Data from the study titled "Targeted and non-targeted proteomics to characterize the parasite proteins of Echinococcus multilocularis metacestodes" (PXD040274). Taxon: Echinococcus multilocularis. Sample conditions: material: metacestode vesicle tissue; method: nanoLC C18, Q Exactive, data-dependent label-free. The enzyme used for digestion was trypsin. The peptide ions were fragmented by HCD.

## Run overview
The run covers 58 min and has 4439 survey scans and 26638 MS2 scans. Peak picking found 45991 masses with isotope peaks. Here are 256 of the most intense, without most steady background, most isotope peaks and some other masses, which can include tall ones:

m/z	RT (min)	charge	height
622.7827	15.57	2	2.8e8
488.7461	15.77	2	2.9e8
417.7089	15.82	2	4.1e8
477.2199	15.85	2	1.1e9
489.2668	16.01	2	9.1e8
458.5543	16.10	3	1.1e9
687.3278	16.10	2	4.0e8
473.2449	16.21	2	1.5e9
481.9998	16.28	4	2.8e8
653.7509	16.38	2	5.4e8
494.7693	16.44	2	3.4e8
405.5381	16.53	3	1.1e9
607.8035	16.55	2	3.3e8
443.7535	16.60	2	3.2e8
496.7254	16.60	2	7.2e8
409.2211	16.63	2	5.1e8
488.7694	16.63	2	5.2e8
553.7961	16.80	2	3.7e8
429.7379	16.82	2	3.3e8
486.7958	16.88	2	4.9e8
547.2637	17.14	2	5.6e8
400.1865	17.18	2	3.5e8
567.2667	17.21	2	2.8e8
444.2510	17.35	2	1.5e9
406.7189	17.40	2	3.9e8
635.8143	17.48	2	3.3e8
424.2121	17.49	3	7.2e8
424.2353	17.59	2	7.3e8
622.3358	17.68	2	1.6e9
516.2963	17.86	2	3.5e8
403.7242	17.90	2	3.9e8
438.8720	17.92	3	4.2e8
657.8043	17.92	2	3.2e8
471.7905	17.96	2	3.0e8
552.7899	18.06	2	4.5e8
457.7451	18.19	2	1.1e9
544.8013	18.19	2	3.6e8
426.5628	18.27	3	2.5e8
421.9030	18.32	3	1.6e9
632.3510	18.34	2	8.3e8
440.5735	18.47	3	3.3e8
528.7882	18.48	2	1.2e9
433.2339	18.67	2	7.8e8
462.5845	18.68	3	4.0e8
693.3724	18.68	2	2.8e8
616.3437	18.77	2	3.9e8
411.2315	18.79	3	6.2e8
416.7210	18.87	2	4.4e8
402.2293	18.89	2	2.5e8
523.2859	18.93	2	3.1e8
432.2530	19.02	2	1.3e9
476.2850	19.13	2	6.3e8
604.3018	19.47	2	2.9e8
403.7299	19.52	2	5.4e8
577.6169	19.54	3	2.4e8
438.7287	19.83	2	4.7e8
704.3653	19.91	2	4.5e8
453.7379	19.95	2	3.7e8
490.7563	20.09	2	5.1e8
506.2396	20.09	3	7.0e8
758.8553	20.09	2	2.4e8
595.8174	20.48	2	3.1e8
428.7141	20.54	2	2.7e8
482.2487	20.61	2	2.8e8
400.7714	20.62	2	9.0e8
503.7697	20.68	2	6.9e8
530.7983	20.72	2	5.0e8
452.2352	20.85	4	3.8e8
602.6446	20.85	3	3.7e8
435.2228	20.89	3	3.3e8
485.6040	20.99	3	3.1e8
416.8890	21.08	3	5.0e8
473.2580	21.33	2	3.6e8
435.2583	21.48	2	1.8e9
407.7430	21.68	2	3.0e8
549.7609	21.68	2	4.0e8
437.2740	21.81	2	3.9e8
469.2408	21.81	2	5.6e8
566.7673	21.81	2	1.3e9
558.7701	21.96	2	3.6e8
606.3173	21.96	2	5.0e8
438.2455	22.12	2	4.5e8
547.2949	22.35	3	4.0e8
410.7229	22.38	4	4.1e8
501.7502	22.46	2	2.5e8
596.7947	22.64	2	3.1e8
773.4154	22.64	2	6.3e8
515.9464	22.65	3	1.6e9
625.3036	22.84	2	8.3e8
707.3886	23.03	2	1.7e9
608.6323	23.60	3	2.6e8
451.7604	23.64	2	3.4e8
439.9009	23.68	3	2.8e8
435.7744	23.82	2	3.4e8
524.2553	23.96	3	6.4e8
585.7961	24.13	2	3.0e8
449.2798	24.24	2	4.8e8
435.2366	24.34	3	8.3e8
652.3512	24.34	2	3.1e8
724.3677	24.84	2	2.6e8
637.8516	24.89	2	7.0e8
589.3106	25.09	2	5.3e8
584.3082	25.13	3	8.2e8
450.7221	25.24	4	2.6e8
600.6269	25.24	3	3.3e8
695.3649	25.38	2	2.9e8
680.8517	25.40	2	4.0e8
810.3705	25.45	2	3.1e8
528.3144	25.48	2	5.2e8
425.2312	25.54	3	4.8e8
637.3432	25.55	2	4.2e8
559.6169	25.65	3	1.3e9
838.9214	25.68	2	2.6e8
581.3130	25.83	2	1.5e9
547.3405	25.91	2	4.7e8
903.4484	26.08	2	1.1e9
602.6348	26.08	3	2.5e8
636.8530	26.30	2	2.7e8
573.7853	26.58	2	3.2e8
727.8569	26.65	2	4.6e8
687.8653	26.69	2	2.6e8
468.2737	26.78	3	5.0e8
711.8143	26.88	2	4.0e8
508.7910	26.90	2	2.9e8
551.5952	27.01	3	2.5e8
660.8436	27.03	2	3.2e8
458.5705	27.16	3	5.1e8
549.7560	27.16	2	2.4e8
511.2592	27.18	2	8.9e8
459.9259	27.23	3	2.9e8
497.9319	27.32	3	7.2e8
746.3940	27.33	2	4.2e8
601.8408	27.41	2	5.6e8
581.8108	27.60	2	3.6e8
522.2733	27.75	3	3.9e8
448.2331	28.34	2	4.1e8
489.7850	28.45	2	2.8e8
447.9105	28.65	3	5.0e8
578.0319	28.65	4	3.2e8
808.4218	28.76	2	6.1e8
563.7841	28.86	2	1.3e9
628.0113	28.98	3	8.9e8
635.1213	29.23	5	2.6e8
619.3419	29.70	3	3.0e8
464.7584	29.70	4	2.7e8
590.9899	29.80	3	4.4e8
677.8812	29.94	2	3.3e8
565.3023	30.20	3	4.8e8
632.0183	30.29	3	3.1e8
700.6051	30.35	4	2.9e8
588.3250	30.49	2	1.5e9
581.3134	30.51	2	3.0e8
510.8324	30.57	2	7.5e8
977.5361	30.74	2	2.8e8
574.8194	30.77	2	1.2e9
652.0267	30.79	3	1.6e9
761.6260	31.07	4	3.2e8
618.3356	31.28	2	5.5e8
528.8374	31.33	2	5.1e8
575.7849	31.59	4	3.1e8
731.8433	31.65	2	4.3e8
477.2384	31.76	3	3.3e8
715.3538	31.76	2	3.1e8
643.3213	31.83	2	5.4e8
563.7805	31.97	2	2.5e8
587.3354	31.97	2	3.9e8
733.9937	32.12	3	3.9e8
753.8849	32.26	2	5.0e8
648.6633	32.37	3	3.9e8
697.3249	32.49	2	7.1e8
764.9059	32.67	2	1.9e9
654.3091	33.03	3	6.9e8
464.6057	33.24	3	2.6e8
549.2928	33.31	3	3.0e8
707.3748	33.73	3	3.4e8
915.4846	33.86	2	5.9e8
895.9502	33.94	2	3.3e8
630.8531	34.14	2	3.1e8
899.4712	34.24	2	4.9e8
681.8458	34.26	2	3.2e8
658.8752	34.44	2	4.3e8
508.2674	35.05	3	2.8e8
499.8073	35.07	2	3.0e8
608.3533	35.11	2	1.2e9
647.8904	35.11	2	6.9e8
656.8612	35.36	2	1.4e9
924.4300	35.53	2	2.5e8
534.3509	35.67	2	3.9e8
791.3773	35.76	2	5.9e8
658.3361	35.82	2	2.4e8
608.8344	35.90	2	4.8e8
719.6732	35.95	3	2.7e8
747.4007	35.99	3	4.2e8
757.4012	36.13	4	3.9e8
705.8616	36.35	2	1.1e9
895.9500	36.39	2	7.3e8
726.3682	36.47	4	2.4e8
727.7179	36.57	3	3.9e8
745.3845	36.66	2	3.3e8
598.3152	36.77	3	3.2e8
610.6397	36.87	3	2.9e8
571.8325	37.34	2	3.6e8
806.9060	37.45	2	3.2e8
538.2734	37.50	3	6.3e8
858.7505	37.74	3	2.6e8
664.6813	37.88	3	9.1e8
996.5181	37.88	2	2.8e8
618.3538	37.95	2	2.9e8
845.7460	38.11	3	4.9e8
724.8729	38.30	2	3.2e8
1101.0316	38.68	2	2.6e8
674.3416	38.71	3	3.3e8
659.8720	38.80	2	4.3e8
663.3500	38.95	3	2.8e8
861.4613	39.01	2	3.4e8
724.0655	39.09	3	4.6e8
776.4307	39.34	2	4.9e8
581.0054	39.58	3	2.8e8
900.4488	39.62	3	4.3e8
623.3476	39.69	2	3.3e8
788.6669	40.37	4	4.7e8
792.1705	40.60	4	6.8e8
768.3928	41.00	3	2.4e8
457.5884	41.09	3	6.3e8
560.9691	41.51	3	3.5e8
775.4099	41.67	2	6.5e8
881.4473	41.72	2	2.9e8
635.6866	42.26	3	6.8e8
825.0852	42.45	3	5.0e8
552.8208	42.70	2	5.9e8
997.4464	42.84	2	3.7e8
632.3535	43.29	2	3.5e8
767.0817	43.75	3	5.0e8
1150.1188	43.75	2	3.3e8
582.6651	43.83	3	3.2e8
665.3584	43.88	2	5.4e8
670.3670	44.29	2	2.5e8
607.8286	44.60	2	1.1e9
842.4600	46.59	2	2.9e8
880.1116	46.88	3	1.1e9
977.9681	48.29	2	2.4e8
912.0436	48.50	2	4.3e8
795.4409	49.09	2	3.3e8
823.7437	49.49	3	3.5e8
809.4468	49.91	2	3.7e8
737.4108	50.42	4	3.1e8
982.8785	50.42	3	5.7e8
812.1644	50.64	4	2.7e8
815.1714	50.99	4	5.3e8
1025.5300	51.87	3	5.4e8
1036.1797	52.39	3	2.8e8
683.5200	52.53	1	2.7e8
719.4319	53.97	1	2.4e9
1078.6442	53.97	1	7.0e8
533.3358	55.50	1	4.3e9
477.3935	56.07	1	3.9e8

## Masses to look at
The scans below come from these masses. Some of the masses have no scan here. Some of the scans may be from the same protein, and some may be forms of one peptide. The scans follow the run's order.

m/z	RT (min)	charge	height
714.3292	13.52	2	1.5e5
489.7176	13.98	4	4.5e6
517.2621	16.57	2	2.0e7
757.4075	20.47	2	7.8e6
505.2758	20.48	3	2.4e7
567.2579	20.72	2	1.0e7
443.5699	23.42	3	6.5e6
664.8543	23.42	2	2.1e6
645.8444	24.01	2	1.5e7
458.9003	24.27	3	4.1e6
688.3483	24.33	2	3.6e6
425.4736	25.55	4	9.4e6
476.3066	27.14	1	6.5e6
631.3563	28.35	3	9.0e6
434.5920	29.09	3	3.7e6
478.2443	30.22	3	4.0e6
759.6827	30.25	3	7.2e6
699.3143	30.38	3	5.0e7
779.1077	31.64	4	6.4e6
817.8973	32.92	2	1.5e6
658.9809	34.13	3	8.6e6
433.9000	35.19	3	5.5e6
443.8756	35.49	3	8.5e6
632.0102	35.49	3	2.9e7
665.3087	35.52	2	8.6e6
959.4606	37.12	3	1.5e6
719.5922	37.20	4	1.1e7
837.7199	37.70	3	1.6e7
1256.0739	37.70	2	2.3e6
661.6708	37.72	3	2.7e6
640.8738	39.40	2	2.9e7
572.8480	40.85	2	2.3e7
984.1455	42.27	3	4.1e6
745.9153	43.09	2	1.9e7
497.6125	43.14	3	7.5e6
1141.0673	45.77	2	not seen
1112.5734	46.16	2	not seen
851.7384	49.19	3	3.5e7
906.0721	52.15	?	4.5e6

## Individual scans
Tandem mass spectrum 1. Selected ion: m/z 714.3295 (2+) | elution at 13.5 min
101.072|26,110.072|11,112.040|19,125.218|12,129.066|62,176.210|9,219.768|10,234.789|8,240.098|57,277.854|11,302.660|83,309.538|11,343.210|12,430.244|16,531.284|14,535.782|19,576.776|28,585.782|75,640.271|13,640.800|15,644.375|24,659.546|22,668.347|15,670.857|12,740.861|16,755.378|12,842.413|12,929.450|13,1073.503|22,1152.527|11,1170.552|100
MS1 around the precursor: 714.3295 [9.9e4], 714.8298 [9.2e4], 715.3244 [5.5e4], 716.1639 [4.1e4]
Explained peaks: [(343.210, "y3"), (430.244, "y4"), (531.284, "y5"), (668.347, "y6"), (755.378, "y7"), (842.413, "y8"), (929.450, "y9"), (1073.503, "y11"), (1170.552, "y12"), (585.782, "y12²⁺"), (1152.527, "y12-H2O"), (576.776, "y12-H2O²⁺"), (640.800, "y13-H2O²⁺"), (240.098, "b2-H2O"), (101.072, "imm(Q)"), (110.072, "imm(H)")]
Candidates, best first:
  [Acetyl]-SQPGSSSSHTSPAR: firm, 99%

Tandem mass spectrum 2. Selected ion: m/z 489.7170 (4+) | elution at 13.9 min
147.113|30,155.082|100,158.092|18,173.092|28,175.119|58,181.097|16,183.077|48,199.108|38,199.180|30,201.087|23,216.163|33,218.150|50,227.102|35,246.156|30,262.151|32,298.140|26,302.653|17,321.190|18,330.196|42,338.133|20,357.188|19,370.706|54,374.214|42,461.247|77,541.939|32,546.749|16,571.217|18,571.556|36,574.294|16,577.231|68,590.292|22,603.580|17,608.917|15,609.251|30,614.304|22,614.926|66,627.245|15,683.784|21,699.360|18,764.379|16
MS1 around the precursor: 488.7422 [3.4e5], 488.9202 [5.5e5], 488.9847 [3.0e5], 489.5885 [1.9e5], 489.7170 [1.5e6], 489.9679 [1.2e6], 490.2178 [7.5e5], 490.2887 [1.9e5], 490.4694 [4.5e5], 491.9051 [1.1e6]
Explained peaks: nothing assigned
Candidates, best first: no peptide assigned

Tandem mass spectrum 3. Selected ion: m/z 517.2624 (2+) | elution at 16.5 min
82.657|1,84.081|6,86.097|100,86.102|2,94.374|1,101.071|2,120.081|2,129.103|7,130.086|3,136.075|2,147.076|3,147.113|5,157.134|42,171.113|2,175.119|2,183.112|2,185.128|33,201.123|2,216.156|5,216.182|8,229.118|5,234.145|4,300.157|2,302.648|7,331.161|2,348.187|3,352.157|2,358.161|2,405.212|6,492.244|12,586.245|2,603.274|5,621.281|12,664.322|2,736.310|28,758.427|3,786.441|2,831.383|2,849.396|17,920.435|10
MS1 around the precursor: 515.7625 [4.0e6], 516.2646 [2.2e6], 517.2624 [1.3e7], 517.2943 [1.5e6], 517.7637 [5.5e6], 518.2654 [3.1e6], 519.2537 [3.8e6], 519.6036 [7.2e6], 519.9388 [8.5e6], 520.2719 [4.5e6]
Explained peaks: [(147.113, "y1"), (234.145, "y2"), (348.187, "y3"), (405.212, "y4"), (492.244, "y5"), (621.281, "y6"), (736.310, "y7"), (849.396, "y8"), (920.435, "y9"), (185.128, "b2"), (129.103, "y1-H2O"), (130.086, "y1-NH3"), (331.161, "y3-NH3"), (603.274, "y6-H2O"), (831.383, "y8-H2O"), (157.134, "a2"), (201.123, "internal-ID-CO"), (229.118, "internal-ID"), (300.157, "internal-AID"), (358.161, "internal-IDE"), (84.081, "imm(K-NH3)"), (86.097, "imm(L/I)")]
Candidates, best first:
  IAIDESGNSK: firm, 99%

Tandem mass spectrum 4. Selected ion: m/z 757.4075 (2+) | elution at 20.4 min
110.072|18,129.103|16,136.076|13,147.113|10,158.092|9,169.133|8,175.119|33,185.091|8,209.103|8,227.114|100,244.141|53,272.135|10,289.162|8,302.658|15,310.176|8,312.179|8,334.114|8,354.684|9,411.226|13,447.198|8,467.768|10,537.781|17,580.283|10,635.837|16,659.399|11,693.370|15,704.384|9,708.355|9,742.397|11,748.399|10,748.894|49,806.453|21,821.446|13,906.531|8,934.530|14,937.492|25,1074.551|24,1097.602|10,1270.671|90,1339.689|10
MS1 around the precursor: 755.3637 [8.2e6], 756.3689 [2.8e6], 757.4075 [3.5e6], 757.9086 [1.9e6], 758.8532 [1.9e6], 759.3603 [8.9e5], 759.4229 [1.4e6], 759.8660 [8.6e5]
Explained peaks: [(175.119, "y1"), (289.162, "y2"), (580.283, "y4"), (693.370, "y5"), (806.453, "y6"), (937.492, "y7"), (1074.551, "y8"), (537.781, "y8²⁺"), (1270.671, "y10"), (635.837, "y10²⁺"), (244.141, "b2"), (708.355, "b6"), (354.684, "b6²⁺"), (821.446, "b7"), (411.226, "b7²⁺"), (934.530, "b8"), (467.768, "b8²⁺"), (1097.602, "b9"), (1339.689, "b11"), (158.092, "y1-NH3"), (272.135, "y2-NH3"), (227.114, "b2-NH3"), (906.531, "a8"), (748.399, "prec-H2O²⁺"), (748.894, "prec-NH3²⁺"), (110.072, "imm(H)"), (136.076, "imm(Y)")]
Candidates, best first:
  SRPVHMILYQNR: firm, 99%

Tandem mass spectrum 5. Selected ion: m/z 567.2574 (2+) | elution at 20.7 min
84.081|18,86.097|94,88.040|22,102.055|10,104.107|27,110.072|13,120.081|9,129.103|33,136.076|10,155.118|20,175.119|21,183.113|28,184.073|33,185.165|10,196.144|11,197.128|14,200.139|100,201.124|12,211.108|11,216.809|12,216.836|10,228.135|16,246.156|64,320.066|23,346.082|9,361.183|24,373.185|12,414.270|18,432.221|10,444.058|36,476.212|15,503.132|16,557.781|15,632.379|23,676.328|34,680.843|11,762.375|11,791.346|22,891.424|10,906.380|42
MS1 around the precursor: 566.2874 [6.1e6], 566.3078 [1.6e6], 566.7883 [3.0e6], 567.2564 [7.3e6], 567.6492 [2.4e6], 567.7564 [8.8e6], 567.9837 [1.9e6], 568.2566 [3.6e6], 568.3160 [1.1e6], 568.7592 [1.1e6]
Explained peaks: [(175.119, "y1"), (246.156, "y2"), (361.183, "y3"), (476.212, "y4"), (676.328, "y6"), (906.380, "y8"), (228.135, "b2"), (211.108, "b2-NH3"), (200.139, "a2"), (183.113, "internal-SI-H2O"), (201.124, "internal-SI"), (86.097, "imm(L/I)"), (88.040, "imm(D)")]
Candidates, best first:
  NLDDSIDDAR: firm, 99%

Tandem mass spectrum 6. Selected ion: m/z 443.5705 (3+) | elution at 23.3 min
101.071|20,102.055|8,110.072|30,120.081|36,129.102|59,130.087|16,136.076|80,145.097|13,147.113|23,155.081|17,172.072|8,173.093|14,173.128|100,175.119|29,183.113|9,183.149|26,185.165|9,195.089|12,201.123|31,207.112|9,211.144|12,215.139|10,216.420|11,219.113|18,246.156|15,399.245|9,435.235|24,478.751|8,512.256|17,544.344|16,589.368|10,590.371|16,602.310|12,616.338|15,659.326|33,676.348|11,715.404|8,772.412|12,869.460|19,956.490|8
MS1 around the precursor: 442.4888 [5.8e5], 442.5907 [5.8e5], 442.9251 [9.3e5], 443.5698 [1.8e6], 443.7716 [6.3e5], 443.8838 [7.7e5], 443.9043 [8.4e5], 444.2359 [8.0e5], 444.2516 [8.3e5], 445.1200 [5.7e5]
Explained peaks: [(175.119, "y1"), (246.156, "y2"), (512.256, "y4"), (659.326, "y5"), (772.412, "y6"), (869.460, "y7"), (435.235, "y7²⁺"), (956.490, "y8"), (478.751, "y8²⁺"), (201.123, "b2"), (183.113, "b2-H2O"), (173.128, "a2"), (145.097, "internal-AT-CO"), (155.081, "internal-AT-H2O"), (173.093, "internal-AT"), (183.149, "internal-PL-CO"), (211.144, "internal-PL"), (102.055, "imm(E)"), (110.072, "imm(H)"), (120.081, "imm(F)")]
Candidates, best first:
  TVATSPLFHEAR: firm, 99%

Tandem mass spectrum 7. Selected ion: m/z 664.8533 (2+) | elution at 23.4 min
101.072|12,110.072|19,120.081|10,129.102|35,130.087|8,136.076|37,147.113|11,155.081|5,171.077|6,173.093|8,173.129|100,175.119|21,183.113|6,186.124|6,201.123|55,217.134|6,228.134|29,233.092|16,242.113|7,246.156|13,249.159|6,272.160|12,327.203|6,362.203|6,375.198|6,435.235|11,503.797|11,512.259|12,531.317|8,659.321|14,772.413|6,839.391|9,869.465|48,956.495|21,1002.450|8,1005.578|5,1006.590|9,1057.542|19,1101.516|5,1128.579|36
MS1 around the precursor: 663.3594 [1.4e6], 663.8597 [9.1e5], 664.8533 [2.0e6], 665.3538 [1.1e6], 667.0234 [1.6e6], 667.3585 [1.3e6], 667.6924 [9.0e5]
The same neutral mass as scan 6, at another charge and at about the same time. The peaks in common include that scan's y1, y2, y4, y5, y6, y7, y7²⁺ and y8.
Explained peaks: [(175.119, "y1"), (246.156, "y2"), (375.198, "y3"), (512.259, "y4"), (659.321, "y5"), (772.413, "y6"), (869.465, "y7"), (435.235, "y7²⁺"), (956.495, "y8"), (1057.542, "y9"), (1128.579, "y10"), (201.123, "b2"), (272.160, "b3"), (183.113, "b2-H2O"), (173.129, "a2"), (155.081, "internal-AT-H2O"), (173.093, "internal-AT"), (110.072, "imm(H)"), (120.081, "imm(F)")]
Candidates, best first:
  TVATSPLFHEAR: firm, 99%

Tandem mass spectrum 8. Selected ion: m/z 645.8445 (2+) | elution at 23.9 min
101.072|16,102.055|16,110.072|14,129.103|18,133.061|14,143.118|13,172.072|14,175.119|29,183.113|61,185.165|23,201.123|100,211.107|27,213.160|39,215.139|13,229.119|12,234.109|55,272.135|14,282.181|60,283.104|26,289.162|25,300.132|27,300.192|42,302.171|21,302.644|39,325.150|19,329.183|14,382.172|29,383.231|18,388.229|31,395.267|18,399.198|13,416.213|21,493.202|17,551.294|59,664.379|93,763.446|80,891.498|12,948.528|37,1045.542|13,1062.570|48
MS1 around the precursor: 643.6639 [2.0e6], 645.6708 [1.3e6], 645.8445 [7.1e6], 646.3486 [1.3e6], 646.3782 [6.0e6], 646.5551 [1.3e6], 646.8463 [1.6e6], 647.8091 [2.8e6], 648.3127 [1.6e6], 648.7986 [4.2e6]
Explained peaks: [(175.119, "y1"), (289.162, "y2"), (388.229, "y3"), (551.294, "y4"), (664.379, "y5"), (763.446, "y6"), (891.498, "y7"), (948.528, "y8"), (1062.570, "y9"), (229.119, "b2"), (272.135, "y2-NH3"), (1045.542, "y9-NH3"), (211.107, "b2-H2O"), (325.150, "b3-H2O"), (382.172, "b4-H2O"), (102.055, "a1"), (201.123, "a2"), (172.072, "internal-NG"), (185.165, "internal-VL-CO"), (213.160, "internal-VL"), (300.132, "internal-NGQ"), (399.198, "internal-VNGQ"), (101.072, "imm(Q)")]
Candidates, best first:
  EVNGQVLYVNR: firm, 99%

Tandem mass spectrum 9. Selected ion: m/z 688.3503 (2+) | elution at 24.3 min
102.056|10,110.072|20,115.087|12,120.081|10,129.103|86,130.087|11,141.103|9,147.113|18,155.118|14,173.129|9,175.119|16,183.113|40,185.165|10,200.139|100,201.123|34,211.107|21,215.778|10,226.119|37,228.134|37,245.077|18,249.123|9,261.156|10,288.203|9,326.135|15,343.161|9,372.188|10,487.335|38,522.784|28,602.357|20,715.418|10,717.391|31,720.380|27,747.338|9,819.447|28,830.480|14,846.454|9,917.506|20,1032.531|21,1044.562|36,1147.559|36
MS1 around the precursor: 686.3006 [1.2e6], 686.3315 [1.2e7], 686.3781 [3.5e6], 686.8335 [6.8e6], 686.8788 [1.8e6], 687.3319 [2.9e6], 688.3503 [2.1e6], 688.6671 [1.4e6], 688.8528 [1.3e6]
Explained peaks: [(147.113, "y1"), (487.335, "y4"), (602.357, "y5"), (717.391, "y6"), (830.480, "y7"), (917.506, "y8"), (1032.531, "y9"), (1147.559, "y10"), (228.134, "b2"), (343.161, "b3"), (129.103, "y1-H2O"), (130.087, "y1-NH3"), (211.107, "b2-NH3"), (326.135, "b3-NH3"), (200.139, "a2"), (173.129, "internal-SI-CO"), (183.113, "internal-SI-H2O"), (201.123, "internal-SI")]
Candidates, best first:
  NLDDSIDDARLK with an M+1 precursor: firm, 99%

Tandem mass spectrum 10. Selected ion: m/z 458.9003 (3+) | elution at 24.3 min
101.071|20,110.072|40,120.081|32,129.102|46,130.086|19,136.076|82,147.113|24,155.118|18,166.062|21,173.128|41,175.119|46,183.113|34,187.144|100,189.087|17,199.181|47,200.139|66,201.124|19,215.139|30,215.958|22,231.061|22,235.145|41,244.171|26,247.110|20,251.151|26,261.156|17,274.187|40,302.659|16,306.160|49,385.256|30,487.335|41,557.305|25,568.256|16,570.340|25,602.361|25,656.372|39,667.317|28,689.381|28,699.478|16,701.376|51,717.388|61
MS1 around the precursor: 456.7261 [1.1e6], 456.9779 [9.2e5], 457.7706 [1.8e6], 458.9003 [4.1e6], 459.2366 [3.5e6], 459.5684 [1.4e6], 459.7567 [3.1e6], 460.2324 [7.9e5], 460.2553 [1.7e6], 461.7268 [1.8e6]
Against scan 5, this peptide measures about 241.18 Da heavier. Shifted by that mass: scan 5's y2 to 487.335 (y4 here), y3 to 602.361 (y5 here), y4 to 717.388 (y6 here).
Explained peaks: [(147.113, "y1"), (487.335, "y4"), (244.171, "y4²⁺"), (602.361, "y5"), (717.388, "y6"), (129.102, "y1-H2O"), (130.086, "y1-NH3"), (200.139, "a2")]
Candidates, best first:
  NLDDSIDDARLK: good, 90%

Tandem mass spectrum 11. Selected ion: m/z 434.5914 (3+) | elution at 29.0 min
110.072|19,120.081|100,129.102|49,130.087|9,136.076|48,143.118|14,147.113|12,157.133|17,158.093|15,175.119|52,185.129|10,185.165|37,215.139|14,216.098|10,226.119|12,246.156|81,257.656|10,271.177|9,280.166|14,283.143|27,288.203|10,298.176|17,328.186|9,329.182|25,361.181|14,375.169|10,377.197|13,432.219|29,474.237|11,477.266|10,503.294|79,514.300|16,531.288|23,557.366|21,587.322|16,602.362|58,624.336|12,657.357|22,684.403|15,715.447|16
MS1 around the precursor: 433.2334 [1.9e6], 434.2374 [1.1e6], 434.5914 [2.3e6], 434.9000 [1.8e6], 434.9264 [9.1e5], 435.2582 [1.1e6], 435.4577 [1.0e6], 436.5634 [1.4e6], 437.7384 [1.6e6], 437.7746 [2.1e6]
Explained peaks: [(175.119, "y1"), (288.203, "y2"), (503.294, "y4"), (602.362, "y5"), (715.447, "y6"), (375.169, "b3"), (474.237, "b4"), (587.322, "b5"), (158.093, "y1-NH3"), (271.177, "y2-NH3"), (328.186, "internal-DVI"), (329.182, "internal-SQL")]
Candidates, best first:
  MKDVIIVSQLR: firm, 99%

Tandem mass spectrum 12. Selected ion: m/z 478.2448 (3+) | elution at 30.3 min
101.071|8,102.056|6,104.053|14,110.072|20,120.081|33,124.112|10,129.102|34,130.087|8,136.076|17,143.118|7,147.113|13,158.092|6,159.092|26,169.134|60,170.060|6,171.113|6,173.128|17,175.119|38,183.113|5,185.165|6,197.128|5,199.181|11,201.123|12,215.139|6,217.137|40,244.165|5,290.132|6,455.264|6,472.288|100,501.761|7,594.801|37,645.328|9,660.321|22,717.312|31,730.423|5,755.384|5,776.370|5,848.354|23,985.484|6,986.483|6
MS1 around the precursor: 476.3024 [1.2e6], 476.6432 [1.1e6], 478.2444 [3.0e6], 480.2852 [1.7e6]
Explained peaks: [(175.119, "y1"), (472.288, "y4"), (501.761, "y8²⁺"), (594.801, "y9²⁺"), (660.321, "y10²⁺"), (158.092, "y1-NH3"), (455.264, "y4-NH3"), (985.484, "y8-NH3"), (217.137, "a2"), (173.128, "internal-SL-CO"), (183.113, "internal-SL-H2O"), (201.123, "internal-SL"), (104.053, "imm(M)"), (159.092, "imm(W)"), (986.483, "y8-NH3+i")]
Candidates, best first:
  IMWC[Carbamidomethyl]VRDPSLR: firm, 99%

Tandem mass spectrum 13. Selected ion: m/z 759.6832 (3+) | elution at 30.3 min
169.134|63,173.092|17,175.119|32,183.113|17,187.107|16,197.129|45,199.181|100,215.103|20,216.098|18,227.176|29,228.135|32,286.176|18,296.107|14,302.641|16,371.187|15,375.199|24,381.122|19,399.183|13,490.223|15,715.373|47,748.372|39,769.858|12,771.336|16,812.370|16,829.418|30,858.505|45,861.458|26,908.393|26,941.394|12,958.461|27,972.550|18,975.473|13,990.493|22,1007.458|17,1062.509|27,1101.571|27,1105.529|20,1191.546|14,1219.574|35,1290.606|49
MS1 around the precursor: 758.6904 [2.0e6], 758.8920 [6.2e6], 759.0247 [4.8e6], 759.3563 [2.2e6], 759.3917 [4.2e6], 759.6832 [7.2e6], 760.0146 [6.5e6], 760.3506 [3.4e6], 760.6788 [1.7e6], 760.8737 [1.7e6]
Explained peaks: [(175.119, "y1"), (375.199, "y3"), (490.223, "y4"), (715.373, "y6"), (829.418, "y7"), (958.461, "y8"), (1105.529, "y9"), (1219.574, "y10"), (769.858, "y13²⁺"), (216.098, "b2"), (399.183, "b4-NH3"), (381.122, "internal-C[Carbamidomethyl]YG")]
Candidates, best first:
  QSSLC[Carbamidomethyl]YGYVNFENPKDAER: firm, 99%

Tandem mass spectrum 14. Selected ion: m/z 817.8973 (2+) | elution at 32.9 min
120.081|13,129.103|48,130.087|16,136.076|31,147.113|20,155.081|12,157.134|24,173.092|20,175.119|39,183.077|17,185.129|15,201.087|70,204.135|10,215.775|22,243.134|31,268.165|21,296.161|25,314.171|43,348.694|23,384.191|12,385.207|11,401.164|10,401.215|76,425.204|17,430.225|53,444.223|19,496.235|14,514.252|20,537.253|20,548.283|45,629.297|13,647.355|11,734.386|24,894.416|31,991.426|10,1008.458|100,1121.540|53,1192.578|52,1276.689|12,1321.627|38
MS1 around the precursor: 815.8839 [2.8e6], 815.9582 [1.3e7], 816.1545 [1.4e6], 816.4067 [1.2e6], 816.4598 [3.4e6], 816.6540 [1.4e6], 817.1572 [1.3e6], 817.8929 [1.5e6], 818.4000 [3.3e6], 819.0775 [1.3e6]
Explained peaks: [(175.119, "y1"), (401.215, "y3"), (548.283, "y4"), (647.355, "y5"), (734.386, "y6"), (894.416, "y7"), (1008.458, "y8"), (1121.540, "y9"), (1192.578, "y10"), (1321.627, "y11"), (201.087, "b2"), (314.171, "b3"), (514.252, "b5"), (384.191, "y3-NH3"), (991.426, "y8-NH3"), (183.077, "b2-H2O"), (296.161, "b3-H2O"), (425.204, "b4-H2O"), (173.092, "a2"), (157.134, "internal-AI-CO"), (185.129, "internal-AI"), (243.134, "internal-IE"), (385.207, "internal-AIEA"), (120.081, "imm(F)")]
Candidates, best first:
  EAIEAINC[Carbamidomethyl]SVFPER: firm, 99%

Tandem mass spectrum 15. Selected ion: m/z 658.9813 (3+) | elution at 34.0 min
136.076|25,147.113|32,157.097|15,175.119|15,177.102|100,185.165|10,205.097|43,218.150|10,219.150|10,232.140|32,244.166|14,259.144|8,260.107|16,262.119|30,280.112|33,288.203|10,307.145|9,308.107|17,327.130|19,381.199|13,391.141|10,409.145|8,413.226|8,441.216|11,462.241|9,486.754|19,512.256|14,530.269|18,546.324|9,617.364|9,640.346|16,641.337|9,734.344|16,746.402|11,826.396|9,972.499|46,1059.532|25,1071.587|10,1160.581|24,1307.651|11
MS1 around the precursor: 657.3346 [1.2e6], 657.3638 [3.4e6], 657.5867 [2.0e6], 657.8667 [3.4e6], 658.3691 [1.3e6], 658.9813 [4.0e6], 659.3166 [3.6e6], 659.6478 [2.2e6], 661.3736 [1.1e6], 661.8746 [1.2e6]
Explained peaks: [(147.113, "y1"), (218.150, "y2"), (546.324, "y5"), (617.364, "y6"), (746.402, "y7"), (972.499, "y9"), (486.754, "y9²⁺"), (1059.532, "y10"), (530.269, "y10²⁺"), (1160.581, "y11"), (1307.651, "y12"), (734.344, "y13²⁺"), (205.097, "b2"), (262.119, "b3"), (177.102, "a2"), (260.107, "internal-VC[Carbamidomethyl]"), (280.112, "internal-C[Carbamidomethyl]F-CO"), (308.107, "internal-C[Carbamidomethyl]F")]
Candidates, best first:
  GFGFVC[Carbamidomethyl]FTSPEEAKEAAK: firm, 99%

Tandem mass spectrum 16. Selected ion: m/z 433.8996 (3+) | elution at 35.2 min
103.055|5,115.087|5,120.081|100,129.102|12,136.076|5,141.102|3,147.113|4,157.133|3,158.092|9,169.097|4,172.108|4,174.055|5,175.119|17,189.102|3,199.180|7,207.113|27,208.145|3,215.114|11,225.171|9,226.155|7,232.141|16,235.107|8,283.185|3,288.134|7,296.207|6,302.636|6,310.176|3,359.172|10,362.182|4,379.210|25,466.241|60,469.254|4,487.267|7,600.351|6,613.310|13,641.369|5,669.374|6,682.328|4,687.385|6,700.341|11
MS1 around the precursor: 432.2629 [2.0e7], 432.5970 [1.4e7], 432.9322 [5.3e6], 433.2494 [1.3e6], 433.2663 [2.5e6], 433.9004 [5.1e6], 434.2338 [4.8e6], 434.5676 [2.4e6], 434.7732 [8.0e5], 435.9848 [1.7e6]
Explained peaks: nothing assigned
Candidates, best first: unknown

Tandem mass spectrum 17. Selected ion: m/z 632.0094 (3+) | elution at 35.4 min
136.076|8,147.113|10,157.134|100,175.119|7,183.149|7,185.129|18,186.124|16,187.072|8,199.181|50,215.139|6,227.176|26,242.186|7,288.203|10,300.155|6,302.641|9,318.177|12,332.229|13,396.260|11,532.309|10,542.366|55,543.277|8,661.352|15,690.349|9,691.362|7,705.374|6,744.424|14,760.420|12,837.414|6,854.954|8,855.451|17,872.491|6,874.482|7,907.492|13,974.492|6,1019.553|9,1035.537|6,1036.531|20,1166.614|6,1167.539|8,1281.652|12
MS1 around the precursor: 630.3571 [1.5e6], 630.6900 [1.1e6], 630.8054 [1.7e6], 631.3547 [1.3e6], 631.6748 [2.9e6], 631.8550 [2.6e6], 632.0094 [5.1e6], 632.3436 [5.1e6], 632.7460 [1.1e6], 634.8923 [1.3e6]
Explained peaks: nothing assigned
Candidates, best first: no confident match

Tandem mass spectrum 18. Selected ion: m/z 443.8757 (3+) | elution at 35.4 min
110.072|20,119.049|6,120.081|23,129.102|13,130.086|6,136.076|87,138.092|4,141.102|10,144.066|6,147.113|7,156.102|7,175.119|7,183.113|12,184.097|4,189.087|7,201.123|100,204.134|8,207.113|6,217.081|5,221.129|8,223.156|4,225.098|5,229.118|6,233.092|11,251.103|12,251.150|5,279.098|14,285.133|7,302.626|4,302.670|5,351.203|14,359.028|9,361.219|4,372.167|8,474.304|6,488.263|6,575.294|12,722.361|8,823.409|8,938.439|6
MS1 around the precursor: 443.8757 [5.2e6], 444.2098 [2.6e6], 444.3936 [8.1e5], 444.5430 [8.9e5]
Explained peaks: [(147.113, "y1"), (204.134, "y2"), (351.203, "y3"), (488.263, "y4"), (575.294, "y5"), (722.361, "y6"), (823.409, "y7"), (938.439, "y8"), (229.118, "b2"), (129.102, "y1-H2O"), (130.086, "y1-NH3"), (201.123, "a2"), (189.087, "internal-DT-CO"), (217.081, "internal-DT"), (225.098, "internal-SH"), (251.103, "internal-YD-CO"), (279.098, "internal-YD"), (285.133, "internal-HF"), (372.167, "internal-FSH"), (110.072, "imm(H)"), (120.081, "imm(F)"), (136.076, "imm(Y)")]
Candidates, best first:
  DLYDTFSHFGK: firm, 99%

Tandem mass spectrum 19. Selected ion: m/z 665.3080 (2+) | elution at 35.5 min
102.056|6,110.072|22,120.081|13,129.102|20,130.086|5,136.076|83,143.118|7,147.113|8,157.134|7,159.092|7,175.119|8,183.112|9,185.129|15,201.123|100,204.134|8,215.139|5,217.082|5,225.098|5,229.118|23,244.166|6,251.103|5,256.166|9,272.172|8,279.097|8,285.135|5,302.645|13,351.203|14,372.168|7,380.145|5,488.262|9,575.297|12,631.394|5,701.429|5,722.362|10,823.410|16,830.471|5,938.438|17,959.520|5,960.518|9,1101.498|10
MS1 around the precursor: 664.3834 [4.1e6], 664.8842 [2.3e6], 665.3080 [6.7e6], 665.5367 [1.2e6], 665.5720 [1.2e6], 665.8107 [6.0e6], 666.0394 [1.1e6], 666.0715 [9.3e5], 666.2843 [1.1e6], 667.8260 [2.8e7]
The same neutral mass as scan 18, at another charge and at about the same time. The peaks in common include scan 18's y1, y2, y3, y4, y5, y6, y7 and y8.
Explained peaks: [(147.113, "y1"), (204.134, "y2"), (351.203, "y3"), (488.262, "y4"), (575.297, "y5"), (722.362, "y6"), (823.410, "y7"), (938.438, "y8"), (1101.498, "y9"), (229.118, "b2"), (129.102, "y1-H2O"), (130.086, "y1-NH3"), (201.123, "a2"), (217.082, "internal-DT"), (225.098, "internal-SH"), (251.103, "internal-YD-CO"), (279.097, "internal-YD"), (285.135, "internal-HF"), (372.168, "internal-FSH"), (380.145, "internal-YDT"), (110.072, "imm(H)"), (120.081, "imm(F)"), (136.076, "imm(Y)")]
Candidates, best first:
  DLYDTFSHFGK: firm, 99%

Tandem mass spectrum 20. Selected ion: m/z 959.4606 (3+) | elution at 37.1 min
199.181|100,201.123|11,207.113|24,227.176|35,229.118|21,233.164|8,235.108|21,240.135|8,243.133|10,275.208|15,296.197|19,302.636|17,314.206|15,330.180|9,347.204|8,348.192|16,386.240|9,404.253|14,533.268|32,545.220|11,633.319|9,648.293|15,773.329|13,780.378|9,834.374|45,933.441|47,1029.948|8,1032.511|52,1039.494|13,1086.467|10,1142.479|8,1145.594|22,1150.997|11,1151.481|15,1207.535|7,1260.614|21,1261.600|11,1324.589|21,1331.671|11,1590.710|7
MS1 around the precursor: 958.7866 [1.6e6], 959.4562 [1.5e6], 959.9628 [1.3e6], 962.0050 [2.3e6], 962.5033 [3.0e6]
Explained peaks: [(275.208, "y2"), (404.253, "y3"), (633.319, "y5"), (780.378, "y6"), (1039.494, "y8"), (1086.467, "y17²⁺"), (1150.997, "y18²⁺"), (1207.535, "y19²⁺"), (1324.589, "y21²⁺"), (227.176, "b2"), (314.206, "b3"), (386.240, "y3-H2O"), (1142.479, "y18-NH3²⁺"), (296.197, "b3-H2O"), (199.181, "a2"), (330.180, "internal-ISF-H2O"), (348.192, "internal-ISF")]
Candidates, best first:
  LISFLENFQNDRQDDMQFNDEKK with an M+2 precursor: good, 90%

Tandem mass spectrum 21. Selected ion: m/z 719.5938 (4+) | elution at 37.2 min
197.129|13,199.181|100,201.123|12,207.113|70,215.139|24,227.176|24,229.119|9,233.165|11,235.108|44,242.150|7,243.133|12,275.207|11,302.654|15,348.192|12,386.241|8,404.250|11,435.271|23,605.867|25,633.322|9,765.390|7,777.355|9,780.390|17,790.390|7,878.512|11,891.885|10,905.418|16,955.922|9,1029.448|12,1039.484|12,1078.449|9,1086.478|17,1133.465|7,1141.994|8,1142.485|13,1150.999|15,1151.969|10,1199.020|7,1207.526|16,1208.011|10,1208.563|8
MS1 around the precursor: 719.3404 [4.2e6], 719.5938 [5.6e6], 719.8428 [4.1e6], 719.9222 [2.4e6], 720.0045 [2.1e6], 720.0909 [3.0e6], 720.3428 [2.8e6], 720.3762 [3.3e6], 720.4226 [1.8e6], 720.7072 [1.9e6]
Explained peaks: [(275.207, "y2"), (404.250, "y3"), (633.322, "y5"), (780.390, "y6"), (1039.484, "y8"), (777.355, "y12²⁺"), (891.885, "y14²⁺"), (955.922, "y15²⁺"), (1029.448, "y16²⁺"), (1086.478, "y17²⁺"), (1150.999, "y18²⁺"), (1207.526, "y19²⁺"), (227.176, "b2"), (386.241, "y3-H2O"), (1141.994, "y18-H2O²⁺"), (1142.485, "y18-NH3²⁺"), (1199.020, "y19-NH3²⁺"), (199.181, "a2"), (201.123, "internal-IS"), (207.113, "internal-SF-CO"), (215.139, "internal-LE-CO"), (235.108, "internal-SF"), (243.133, "internal-LE"), (348.192, "internal-ISF")]
Candidates, best first:
  LISFLENFQNDRQDDMQFNDEKK with an M+1 precursor: firm, 99%

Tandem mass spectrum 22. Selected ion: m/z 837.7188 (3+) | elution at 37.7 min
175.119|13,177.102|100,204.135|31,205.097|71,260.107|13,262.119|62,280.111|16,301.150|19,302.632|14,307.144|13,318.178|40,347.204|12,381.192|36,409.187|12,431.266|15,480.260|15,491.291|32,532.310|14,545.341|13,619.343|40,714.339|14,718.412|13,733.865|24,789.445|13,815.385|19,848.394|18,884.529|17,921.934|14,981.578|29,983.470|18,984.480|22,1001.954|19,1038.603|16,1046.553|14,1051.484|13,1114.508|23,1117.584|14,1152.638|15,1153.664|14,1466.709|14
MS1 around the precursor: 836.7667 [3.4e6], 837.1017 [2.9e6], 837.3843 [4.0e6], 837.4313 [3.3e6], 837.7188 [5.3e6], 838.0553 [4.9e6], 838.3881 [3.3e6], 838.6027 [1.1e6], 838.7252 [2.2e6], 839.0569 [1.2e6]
Explained peaks: [(204.135, "y2"), (318.178, "y3"), (431.266, "y4"), (532.310, "y5"), (619.343, "y6"), (718.412, "y7"), (789.445, "y8"), (1046.553, "y10"), (1117.584, "y11"), (1466.709, "y14"), (733.865, "y14²⁺"), (848.394, "y16²⁺"), (921.934, "y17²⁺"), (1001.954, "y18²⁺"), (1051.484, "y19²⁺"), (205.097, "b2"), (262.119, "b3"), (409.187, "b4"), (301.150, "y3-NH3"), (177.102, "a2"), (381.192, "a4"), (260.107, "internal-VC[Carbamidomethyl]")]
Candidates, best first:
  GFGFVC[Carbamidomethyl]FNDPDHAEQAVSTLNGK with an M+1 precursor: firm, 99%

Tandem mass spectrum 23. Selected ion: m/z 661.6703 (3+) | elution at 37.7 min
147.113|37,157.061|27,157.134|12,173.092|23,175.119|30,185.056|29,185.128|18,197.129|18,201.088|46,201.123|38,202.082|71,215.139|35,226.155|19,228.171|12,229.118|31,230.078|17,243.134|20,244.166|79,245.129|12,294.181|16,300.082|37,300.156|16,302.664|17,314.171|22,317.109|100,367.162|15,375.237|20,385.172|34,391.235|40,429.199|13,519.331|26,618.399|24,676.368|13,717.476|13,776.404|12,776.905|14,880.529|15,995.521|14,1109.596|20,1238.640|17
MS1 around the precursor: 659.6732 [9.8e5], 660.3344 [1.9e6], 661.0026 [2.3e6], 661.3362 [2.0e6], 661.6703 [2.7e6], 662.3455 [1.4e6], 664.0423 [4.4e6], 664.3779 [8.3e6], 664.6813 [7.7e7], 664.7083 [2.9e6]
Explained peaks: [(147.113, "y1"), (244.166, "y2"), (391.235, "y3"), (519.331, "y4"), (618.399, "y5"), (880.529, "y7"), (1109.596, "y9"), (1238.640, "y10"), (676.368, "y11²⁺"), (776.404, "y13²⁺"), (202.082, "b2"), (317.109, "b3"), (226.155, "y2-H2O"), (185.056, "b2-NH3"), (300.082, "b3-NH3"), (157.134, "internal-LA-CO"), (173.092, "internal-AE-CO"), (185.128, "internal-LA"), (201.088, "internal-AE"), (201.123, "internal-DL-CO"), (215.139, "internal-EI-CO"), (228.171, "internal-VK"), (229.118, "internal-DL"), (230.078, "internal-ND"), (243.134, "internal-EI"), (245.129, "internal-FP"), (300.156, "internal-DLA"), (314.171, "internal-LAE"), (375.237, "internal-VKF"), (429.199, "internal-DLAE"), (776.905, "y13²⁺+i")]
Candidates, best first:
  SNDLAEIENDYVVKFPK with an M+2 precursor: firm, 99%

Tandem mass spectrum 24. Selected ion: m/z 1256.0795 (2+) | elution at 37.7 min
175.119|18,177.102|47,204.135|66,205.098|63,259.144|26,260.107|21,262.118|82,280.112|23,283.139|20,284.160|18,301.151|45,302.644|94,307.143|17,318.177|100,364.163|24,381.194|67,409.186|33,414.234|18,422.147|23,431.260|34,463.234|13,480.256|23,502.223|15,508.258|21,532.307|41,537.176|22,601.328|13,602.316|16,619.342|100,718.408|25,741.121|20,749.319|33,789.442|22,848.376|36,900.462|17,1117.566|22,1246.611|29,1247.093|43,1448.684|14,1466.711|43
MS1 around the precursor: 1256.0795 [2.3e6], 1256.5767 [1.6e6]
Explained peaks: [(204.135, "y2"), (318.177, "y3"), (431.260, "y4"), (532.307, "y5"), (619.342, "y6"), (718.408, "y7"), (789.442, "y8"), (1117.566, "y11"), (1466.711, "y14"), (205.098, "b2"), (262.118, "b3"), (409.186, "b4"), (508.258, "b5"), (301.151, "y3-NH3"), (414.234, "y4-NH3"), (601.328, "y6-H2O"), (602.316, "y6-NH3"), (900.462, "y9-NH3"), (1448.684, "y14-H2O"), (177.102, "a2"), (480.256, "a5"), (260.107, "internal-VC[Carbamidomethyl]"), (422.147, "internal-C[Carbamidomethyl]FN"), (537.176, "internal-C[Carbamidomethyl]FND")]
Candidates, best first:
  GFGFVC[Carbamidomethyl]FNDPDHAEQAVSTLNGK with an M+1 precursor: firm, 98%

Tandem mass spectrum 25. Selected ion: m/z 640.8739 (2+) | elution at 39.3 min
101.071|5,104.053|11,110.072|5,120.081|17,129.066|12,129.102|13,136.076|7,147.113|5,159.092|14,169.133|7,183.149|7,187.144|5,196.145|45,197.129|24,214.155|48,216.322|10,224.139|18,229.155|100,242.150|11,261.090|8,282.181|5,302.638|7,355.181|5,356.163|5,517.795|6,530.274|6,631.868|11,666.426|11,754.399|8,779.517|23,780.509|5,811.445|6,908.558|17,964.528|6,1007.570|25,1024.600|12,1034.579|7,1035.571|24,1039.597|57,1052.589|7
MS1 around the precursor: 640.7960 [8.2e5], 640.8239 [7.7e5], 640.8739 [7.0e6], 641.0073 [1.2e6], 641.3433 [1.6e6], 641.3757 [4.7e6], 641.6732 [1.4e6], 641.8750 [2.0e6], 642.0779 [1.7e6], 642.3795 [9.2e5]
Explained peaks: [(229.155, "y2"), (666.426, "y6"), (779.517, "y7"), (908.558, "y8"), (1039.597, "y9"), (242.150, "b2"), (1052.589, "b9"), (282.181, "y3-H2O"), (224.139, "b2-H2O"), (355.181, "b3-H2O"), (356.163, "b3-NH3"), (754.399, "b6-NH3"), (964.528, "b8-NH3"), (1034.579, "b9-H2O"), (1035.571, "b9-NH3"), (517.795, "b9-H2O²⁺"), (101.071, "a1"), (214.155, "a2"), (1024.600, "a9"), (631.868, "prec-H2O²⁺"), (261.090, "internal-ME"), (530.274, "internal-MELR"), (104.053, "imm(M)")]
Candidates, best first:
  QIMELRPLAPL: firm, 99%

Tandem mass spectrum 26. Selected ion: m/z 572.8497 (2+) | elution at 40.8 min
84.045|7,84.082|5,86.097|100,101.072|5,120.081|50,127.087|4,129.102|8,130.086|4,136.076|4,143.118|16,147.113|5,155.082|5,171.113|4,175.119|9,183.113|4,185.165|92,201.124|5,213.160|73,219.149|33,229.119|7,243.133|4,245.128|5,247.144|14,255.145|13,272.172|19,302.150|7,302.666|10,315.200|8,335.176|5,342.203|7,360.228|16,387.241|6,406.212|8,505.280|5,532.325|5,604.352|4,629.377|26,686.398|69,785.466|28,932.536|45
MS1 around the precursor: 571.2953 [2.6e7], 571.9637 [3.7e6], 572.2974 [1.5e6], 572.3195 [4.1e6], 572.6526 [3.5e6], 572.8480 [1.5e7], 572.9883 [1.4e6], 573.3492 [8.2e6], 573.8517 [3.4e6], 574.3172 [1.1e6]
Explained peaks: [(175.119, "y1"), (272.172, "y2"), (532.325, "y4"), (629.377, "y5"), (686.398, "y6"), (785.466, "y7"), (932.536, "y8"), (213.160, "b2"), (360.228, "b3"), (255.145, "y2-NH3"), (185.165, "a2"), (127.087, "internal-GP-CO"), (155.082, "internal-GP"), (219.149, "internal-VF-CO"), (245.128, "internal-PF"), (247.144, "internal-VF"), (302.150, "internal-GPF"), (86.097, "imm(L/I)"), (120.081, "imm(F)")]
Candidates, best first:
  IVFVGPFIPR: firm, 99%

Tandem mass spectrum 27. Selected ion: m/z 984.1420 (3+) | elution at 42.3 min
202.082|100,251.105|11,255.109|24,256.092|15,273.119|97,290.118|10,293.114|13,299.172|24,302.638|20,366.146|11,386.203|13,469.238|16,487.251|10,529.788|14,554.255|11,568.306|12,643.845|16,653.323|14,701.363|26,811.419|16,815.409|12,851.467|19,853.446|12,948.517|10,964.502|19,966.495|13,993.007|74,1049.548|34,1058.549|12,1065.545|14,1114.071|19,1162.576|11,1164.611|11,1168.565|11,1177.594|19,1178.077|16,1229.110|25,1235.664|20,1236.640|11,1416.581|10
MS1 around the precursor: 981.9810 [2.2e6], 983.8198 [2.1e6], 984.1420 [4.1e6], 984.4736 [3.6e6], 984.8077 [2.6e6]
Explained peaks: nothing assigned
Candidates, best first: unassigned

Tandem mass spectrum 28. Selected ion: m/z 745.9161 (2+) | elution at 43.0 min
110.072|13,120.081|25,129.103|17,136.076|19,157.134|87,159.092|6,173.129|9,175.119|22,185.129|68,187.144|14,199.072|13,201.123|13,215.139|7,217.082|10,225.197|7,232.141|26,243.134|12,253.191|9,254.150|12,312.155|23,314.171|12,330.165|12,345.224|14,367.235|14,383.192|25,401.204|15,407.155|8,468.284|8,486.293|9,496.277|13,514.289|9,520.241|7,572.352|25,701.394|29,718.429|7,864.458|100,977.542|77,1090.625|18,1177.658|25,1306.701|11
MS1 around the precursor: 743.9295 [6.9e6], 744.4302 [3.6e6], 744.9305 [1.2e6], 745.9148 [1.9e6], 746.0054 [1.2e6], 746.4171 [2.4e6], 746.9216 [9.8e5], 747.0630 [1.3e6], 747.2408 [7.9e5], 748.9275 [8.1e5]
Explained peaks: [(175.119, "y1"), (232.141, "y2"), (345.224, "y3"), (572.352, "y5"), (701.394, "y6"), (864.458, "y7"), (977.542, "y8"), (1090.625, "y9"), (1177.658, "y10"), (1306.701, "y11"), (185.129, "b2"), (314.171, "b3"), (401.204, "b4"), (514.289, "b5"), (383.192, "b4-H2O"), (496.277, "b5-H2O"), (157.134, "a2"), (486.293, "a5"), (173.129, "internal-SL-CO"), (199.072, "internal-ES-H2O"), (201.123, "internal-SL"), (215.139, "internal-LE-CO"), (217.082, "internal-ES"), (243.134, "internal-LE"), (312.155, "internal-LES-H2O"), (330.165, "internal-LES"), (407.155, "internal-YEN"), (520.241, "internal-IYEN"), (136.076, "imm(Y)")]
Candidates, best first:
  ALESLIYENILGR: firm, 99%

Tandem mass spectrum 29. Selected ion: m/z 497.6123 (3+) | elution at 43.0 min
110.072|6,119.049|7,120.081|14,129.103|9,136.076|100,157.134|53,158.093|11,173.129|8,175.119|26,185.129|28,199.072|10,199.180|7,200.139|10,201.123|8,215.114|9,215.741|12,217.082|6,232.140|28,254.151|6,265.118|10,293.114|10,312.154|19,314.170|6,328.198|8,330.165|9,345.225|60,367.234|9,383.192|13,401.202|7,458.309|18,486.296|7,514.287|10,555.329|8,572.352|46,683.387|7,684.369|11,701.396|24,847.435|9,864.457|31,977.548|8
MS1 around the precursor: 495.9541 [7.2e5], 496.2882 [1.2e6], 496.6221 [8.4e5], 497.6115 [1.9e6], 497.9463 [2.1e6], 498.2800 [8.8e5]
The same neutral mass as scan 28, at another charge and at about the same time. The peaks in common include that scan's b5, y1, y2, y3, y5, y6, y7 and y8.
Explained peaks: [(175.119, "y1"), (232.140, "y2"), (345.225, "y3"), (458.309, "y4"), (572.352, "y5"), (701.396, "y6"), (864.457, "y7"), (977.548, "y8"), (185.129, "b2"), (314.170, "b3"), (401.202, "b4"), (514.287, "b5"), (158.093, "y1-NH3"), (215.114, "y2-NH3"), (328.198, "y3-NH3"), (555.329, "y5-NH3"), (683.387, "y6-H2O"), (684.369, "y6-NH3"), (847.435, "y7-NH3"), (383.192, "b4-H2O"), (157.134, "a2"), (486.296, "a5"), (173.129, "internal-SL-CO"), (199.072, "internal-ES-H2O"), (201.123, "internal-SL"), (217.082, "internal-ES"), (265.118, "internal-YE-CO"), (293.114, "internal-YE"), (312.154, "internal-LES-H2O"), (330.165, "internal-LES"), (136.076, "imm(Y)")]
Candidates, best first:
  ALESLIYENILGR: firm, 99%

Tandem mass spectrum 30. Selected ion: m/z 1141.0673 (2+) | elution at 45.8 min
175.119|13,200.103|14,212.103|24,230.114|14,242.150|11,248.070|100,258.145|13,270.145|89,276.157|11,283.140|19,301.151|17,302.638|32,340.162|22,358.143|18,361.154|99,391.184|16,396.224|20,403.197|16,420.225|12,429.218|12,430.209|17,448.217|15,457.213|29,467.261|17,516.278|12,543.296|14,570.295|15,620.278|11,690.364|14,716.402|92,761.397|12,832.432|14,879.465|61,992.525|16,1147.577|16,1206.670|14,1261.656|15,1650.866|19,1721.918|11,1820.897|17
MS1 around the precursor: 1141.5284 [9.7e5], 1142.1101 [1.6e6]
Explained peaks: [(276.157, "y2"), (391.184, "y3"), (690.364, "y6"), (761.397, "y7"), (832.432, "y8"), (1147.577, "y11"), (248.070, "b2"), (361.154, "b3"), (258.145, "y2-H2O"), (212.103, "internal-AAS-H2O"), (230.114, "internal-AAS"), (242.150, "internal-VAA"), (340.162, "internal-PNQ")]
Candidates, best first:
  SC[Carbamidomethyl]LVPNQGYLSEVAASLVDEK with an M+2 precursor: fair, 65%
  SC[Carbamidomethyl]LVPN[Deamidated]QGYLSEVAASLVDEK with an M+1 precursor: speculative, 15%
  SC[Carbamidomethyl]LVPNQ[Deamidated]GYLSEVAASLVDEK with an M+1 precursor: speculative, 5%
The extra dalton could be deamidation or an isotope peak.

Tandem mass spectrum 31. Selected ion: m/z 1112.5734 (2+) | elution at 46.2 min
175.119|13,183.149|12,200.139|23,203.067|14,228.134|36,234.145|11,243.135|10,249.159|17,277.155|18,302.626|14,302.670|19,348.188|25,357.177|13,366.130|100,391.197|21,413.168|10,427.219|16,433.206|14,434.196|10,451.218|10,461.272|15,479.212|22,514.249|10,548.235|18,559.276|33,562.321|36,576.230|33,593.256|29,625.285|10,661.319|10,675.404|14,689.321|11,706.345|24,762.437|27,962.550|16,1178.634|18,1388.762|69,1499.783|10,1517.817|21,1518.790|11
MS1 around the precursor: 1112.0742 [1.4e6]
Explained peaks: [(234.145, "y2"), (348.188, "y3"), (461.272, "y4"), (562.321, "y5"), (675.404, "y6"), (762.437, "y7"), (962.550, "y9"), (1178.634, "y11"), (1388.762, "y13"), (1517.817, "y14"), (203.067, "b2"), (366.130, "b3"), (479.212, "b4"), (593.256, "b5"), (706.345, "b6"), (1499.783, "y14-H2O"), (576.230, "b5-NH3"), (689.321, "b6-NH3"), (451.218, "a4"), (200.139, "internal-LN-CO"), (228.134, "internal-LN"), (243.135, "internal-IE"), (249.159, "internal-YL-CO"), (277.155, "internal-YL"), (357.177, "internal-NIE"), (391.197, "internal-YLN"), (427.219, "internal-PITD"), (514.249, "internal-PITDS")]
Candidates, best first:
  SDYLNIEPITDSLSLTLNSK with an M+1 precursor: firm, 99%

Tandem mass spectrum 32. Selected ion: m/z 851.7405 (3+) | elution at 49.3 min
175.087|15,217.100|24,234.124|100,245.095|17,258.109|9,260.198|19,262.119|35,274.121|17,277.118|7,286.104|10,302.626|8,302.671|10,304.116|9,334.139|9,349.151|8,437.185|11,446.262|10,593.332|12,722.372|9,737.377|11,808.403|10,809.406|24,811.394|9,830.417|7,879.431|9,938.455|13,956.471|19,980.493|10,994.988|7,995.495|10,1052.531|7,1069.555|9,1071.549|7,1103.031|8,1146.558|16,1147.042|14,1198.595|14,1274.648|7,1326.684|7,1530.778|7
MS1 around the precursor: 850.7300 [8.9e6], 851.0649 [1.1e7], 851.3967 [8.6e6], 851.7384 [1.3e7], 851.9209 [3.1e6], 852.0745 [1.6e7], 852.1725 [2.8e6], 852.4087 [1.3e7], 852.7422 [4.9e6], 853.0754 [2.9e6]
Explained peaks: [(260.198, "y2"), (446.262, "y4"), (593.332, "y5"), (722.372, "y6"), (809.406, "y7"), (956.471, "y8"), (1069.555, "y9"), (1198.595, "y10"), (1326.684, "y11"), (737.377, "y12²⁺"), (1530.778, "y13"), (830.417, "y14²⁺"), (938.455, "y16²⁺"), (994.988, "y17²⁺"), (1103.031, "y19²⁺"), (1146.558, "y20²⁺"), (262.119, "b2"), (349.151, "b3"), (1052.531, "y9-NH3"), (879.431, "y15-NH3²⁺"), (245.095, "b2-NH3"), (234.124, "a2"), (277.118, "internal-EF"), (286.104, "internal-SSE-H2O"), (304.116, "internal-SSE"), (334.139, "internal-EGF"), (995.495, "y17²⁺+i")]
Candidates, best first:
  NFSSELTDEGFKEIFSEFGEIK: firm, 99%

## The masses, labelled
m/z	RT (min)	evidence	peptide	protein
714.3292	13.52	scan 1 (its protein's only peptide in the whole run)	[Acetyl]-SQPGSSSSHTSPAR	m7GpppX diphosphatase (A0A068YDA0) (rests on one peptide)
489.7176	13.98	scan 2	unknown	-
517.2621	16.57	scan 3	IAIDESGNSK	Polyadenylate-binding protein (A0A068YAR2)
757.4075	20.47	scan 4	SRPVHMILYQNR	Calcium binding protein 39 (A0A087W0P8)
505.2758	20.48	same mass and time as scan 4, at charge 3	SRPVHMILYQNR	Calcium binding protein 39 (A0A087W0P8)
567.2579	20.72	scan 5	NLDDSIDDAR	Polyadenylate-binding protein (A0A068YAR2)
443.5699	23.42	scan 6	TVATSPLFHEAR	Diphosphomevalonate decarboxylase (A0A068Y5N0)
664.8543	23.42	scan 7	TVATSPLFHEAR	Diphosphomevalonate decarboxylase (A0A068Y5N0)
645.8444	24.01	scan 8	EVNGQVLYVNR	Polyadenylate-binding protein (A0A068YAR2)
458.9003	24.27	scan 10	NLDDSIDDARLK	Polyadenylate-binding protein (A0A068YAR2)
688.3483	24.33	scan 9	NLDDSIDDARLK with an M+1 precursor	Polyadenylate-binding protein (A0A068YAR2)
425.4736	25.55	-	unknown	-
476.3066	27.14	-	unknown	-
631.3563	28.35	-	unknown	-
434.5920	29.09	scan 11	MKDVIIVSQLR	Diphosphomevalonate decarboxylase (A0A068Y5N0)
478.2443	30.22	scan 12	IMWC[Carbamidomethyl]VRDPSLR	Polyadenylate-binding protein (A0A068YAR2)
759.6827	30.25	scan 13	QSSLC[Carbamidomethyl]YGYVNFENPKDAER	Polyadenylate-binding protein (A0A068YAR2)
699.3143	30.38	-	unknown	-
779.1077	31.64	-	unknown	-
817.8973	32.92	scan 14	EAIEAINC[Carbamidomethyl]SVFPER	Phosphatidylinositol 4-kinase type 2 (A0A068YHU8)
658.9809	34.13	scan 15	GFGFVC[Carbamidomethyl]FTSPEEAKEAAK	Polyadenylate-binding protein (A0A068YAR2)
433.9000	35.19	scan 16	unknown	-
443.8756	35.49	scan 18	DLYDTFSHFGK	Polyadenylate-binding protein (A0A068YAR2)
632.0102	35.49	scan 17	unknown	-
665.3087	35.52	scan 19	DLYDTFSHFGK	Polyadenylate-binding protein (A0A068YAR2)
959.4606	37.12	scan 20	LISFLENFQNDRQDDMQFNDEKK with an M+2 precursor	Calcium binding protein 39 (A0A087W0P8)
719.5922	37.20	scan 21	LISFLENFQNDRQDDMQFNDEKK with an M+1 precursor	Calcium binding protein 39 (A0A087W0P8)
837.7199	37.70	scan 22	GFGFVC[Carbamidomethyl]FNDPDHAEQAVSTLNGK with an M+1 precursor	Polyadenylate-binding protein (A0A068YAR2)
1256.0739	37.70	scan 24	GFGFVC[Carbamidomethyl]FNDPDHAEQAVSTLNGK with an M+1 precursor	Polyadenylate-binding protein (A0A068YAR2)
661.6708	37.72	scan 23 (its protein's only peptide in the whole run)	SNDLAEIENDYVVKFPK with an M+2 precursor	Eukaryotic translation initiation factor 3 subunit L (A0A068YJM6) (rests on one peptide)
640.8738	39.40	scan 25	QIMELRPLAPL	Calcium binding protein 39 (A0A087W0P8)
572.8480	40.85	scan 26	IVFVGPFIPR	Polyadenylate-binding protein (A0A068YAR2)
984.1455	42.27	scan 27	unknown	-
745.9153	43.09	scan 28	ALESLIYENILGR	Polyadenylate-binding protein (A0A068YAR2)
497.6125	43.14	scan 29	ALESLIYENILGR	Polyadenylate-binding protein (A0A068YAR2)
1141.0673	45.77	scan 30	SC[Carbamidomethyl]LVPNQGYLSEVAASLVDEK with an M+2 precursor (uncertain)	Phosphatidylinositol 4-kinase type 2 (A0A068YHU8)
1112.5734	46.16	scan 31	SDYLNIEPITDSLSLTLNSK with an M+1 precursor	Diphosphomevalonate decarboxylase (A0A068Y5N0)
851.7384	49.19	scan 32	NFSSELTDEGFKEIFSEFGEIK	Polyadenylate-binding protein (A0A068YAR2)
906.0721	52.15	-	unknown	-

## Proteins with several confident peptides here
- Scans 3, 5, 8, 9, 10, 12, 13, 15, 18, 19, 22, 24, 26, 28, 29 and 32: 12 peptides of Polyadenylate-binding protein (EmuJ_000689000, A0A068YAR2). These scans cover residues 52-83, 87-97, 117-127, 133-142, 171-180, 199-220, 234-267, 303-314 and 338-355 of its 791 residues.
- Scans 4, 20, 21 and 25: 3 peptides of Calcium binding protein 39 (EmuJ_000203600, A0A087W0P8). These scans cover residues 338-349, 352-374 and 379-389 of its 389 residues.
- Scans 6, 7, 11 and 31: 3 peptides of Diphosphomevalonate decarboxylase (A0A068Y5N0). These scans cover residues 21-40, 71-81 and 203-214 of its 396 residues.
- Scans 14 and 30: 2 peptides of Phosphatidylinositol 4-kinase type 2 (EmuJ_000947500, A0A068YHU8). These scans cover residues 76-89 and 142-162 of its 240 residues.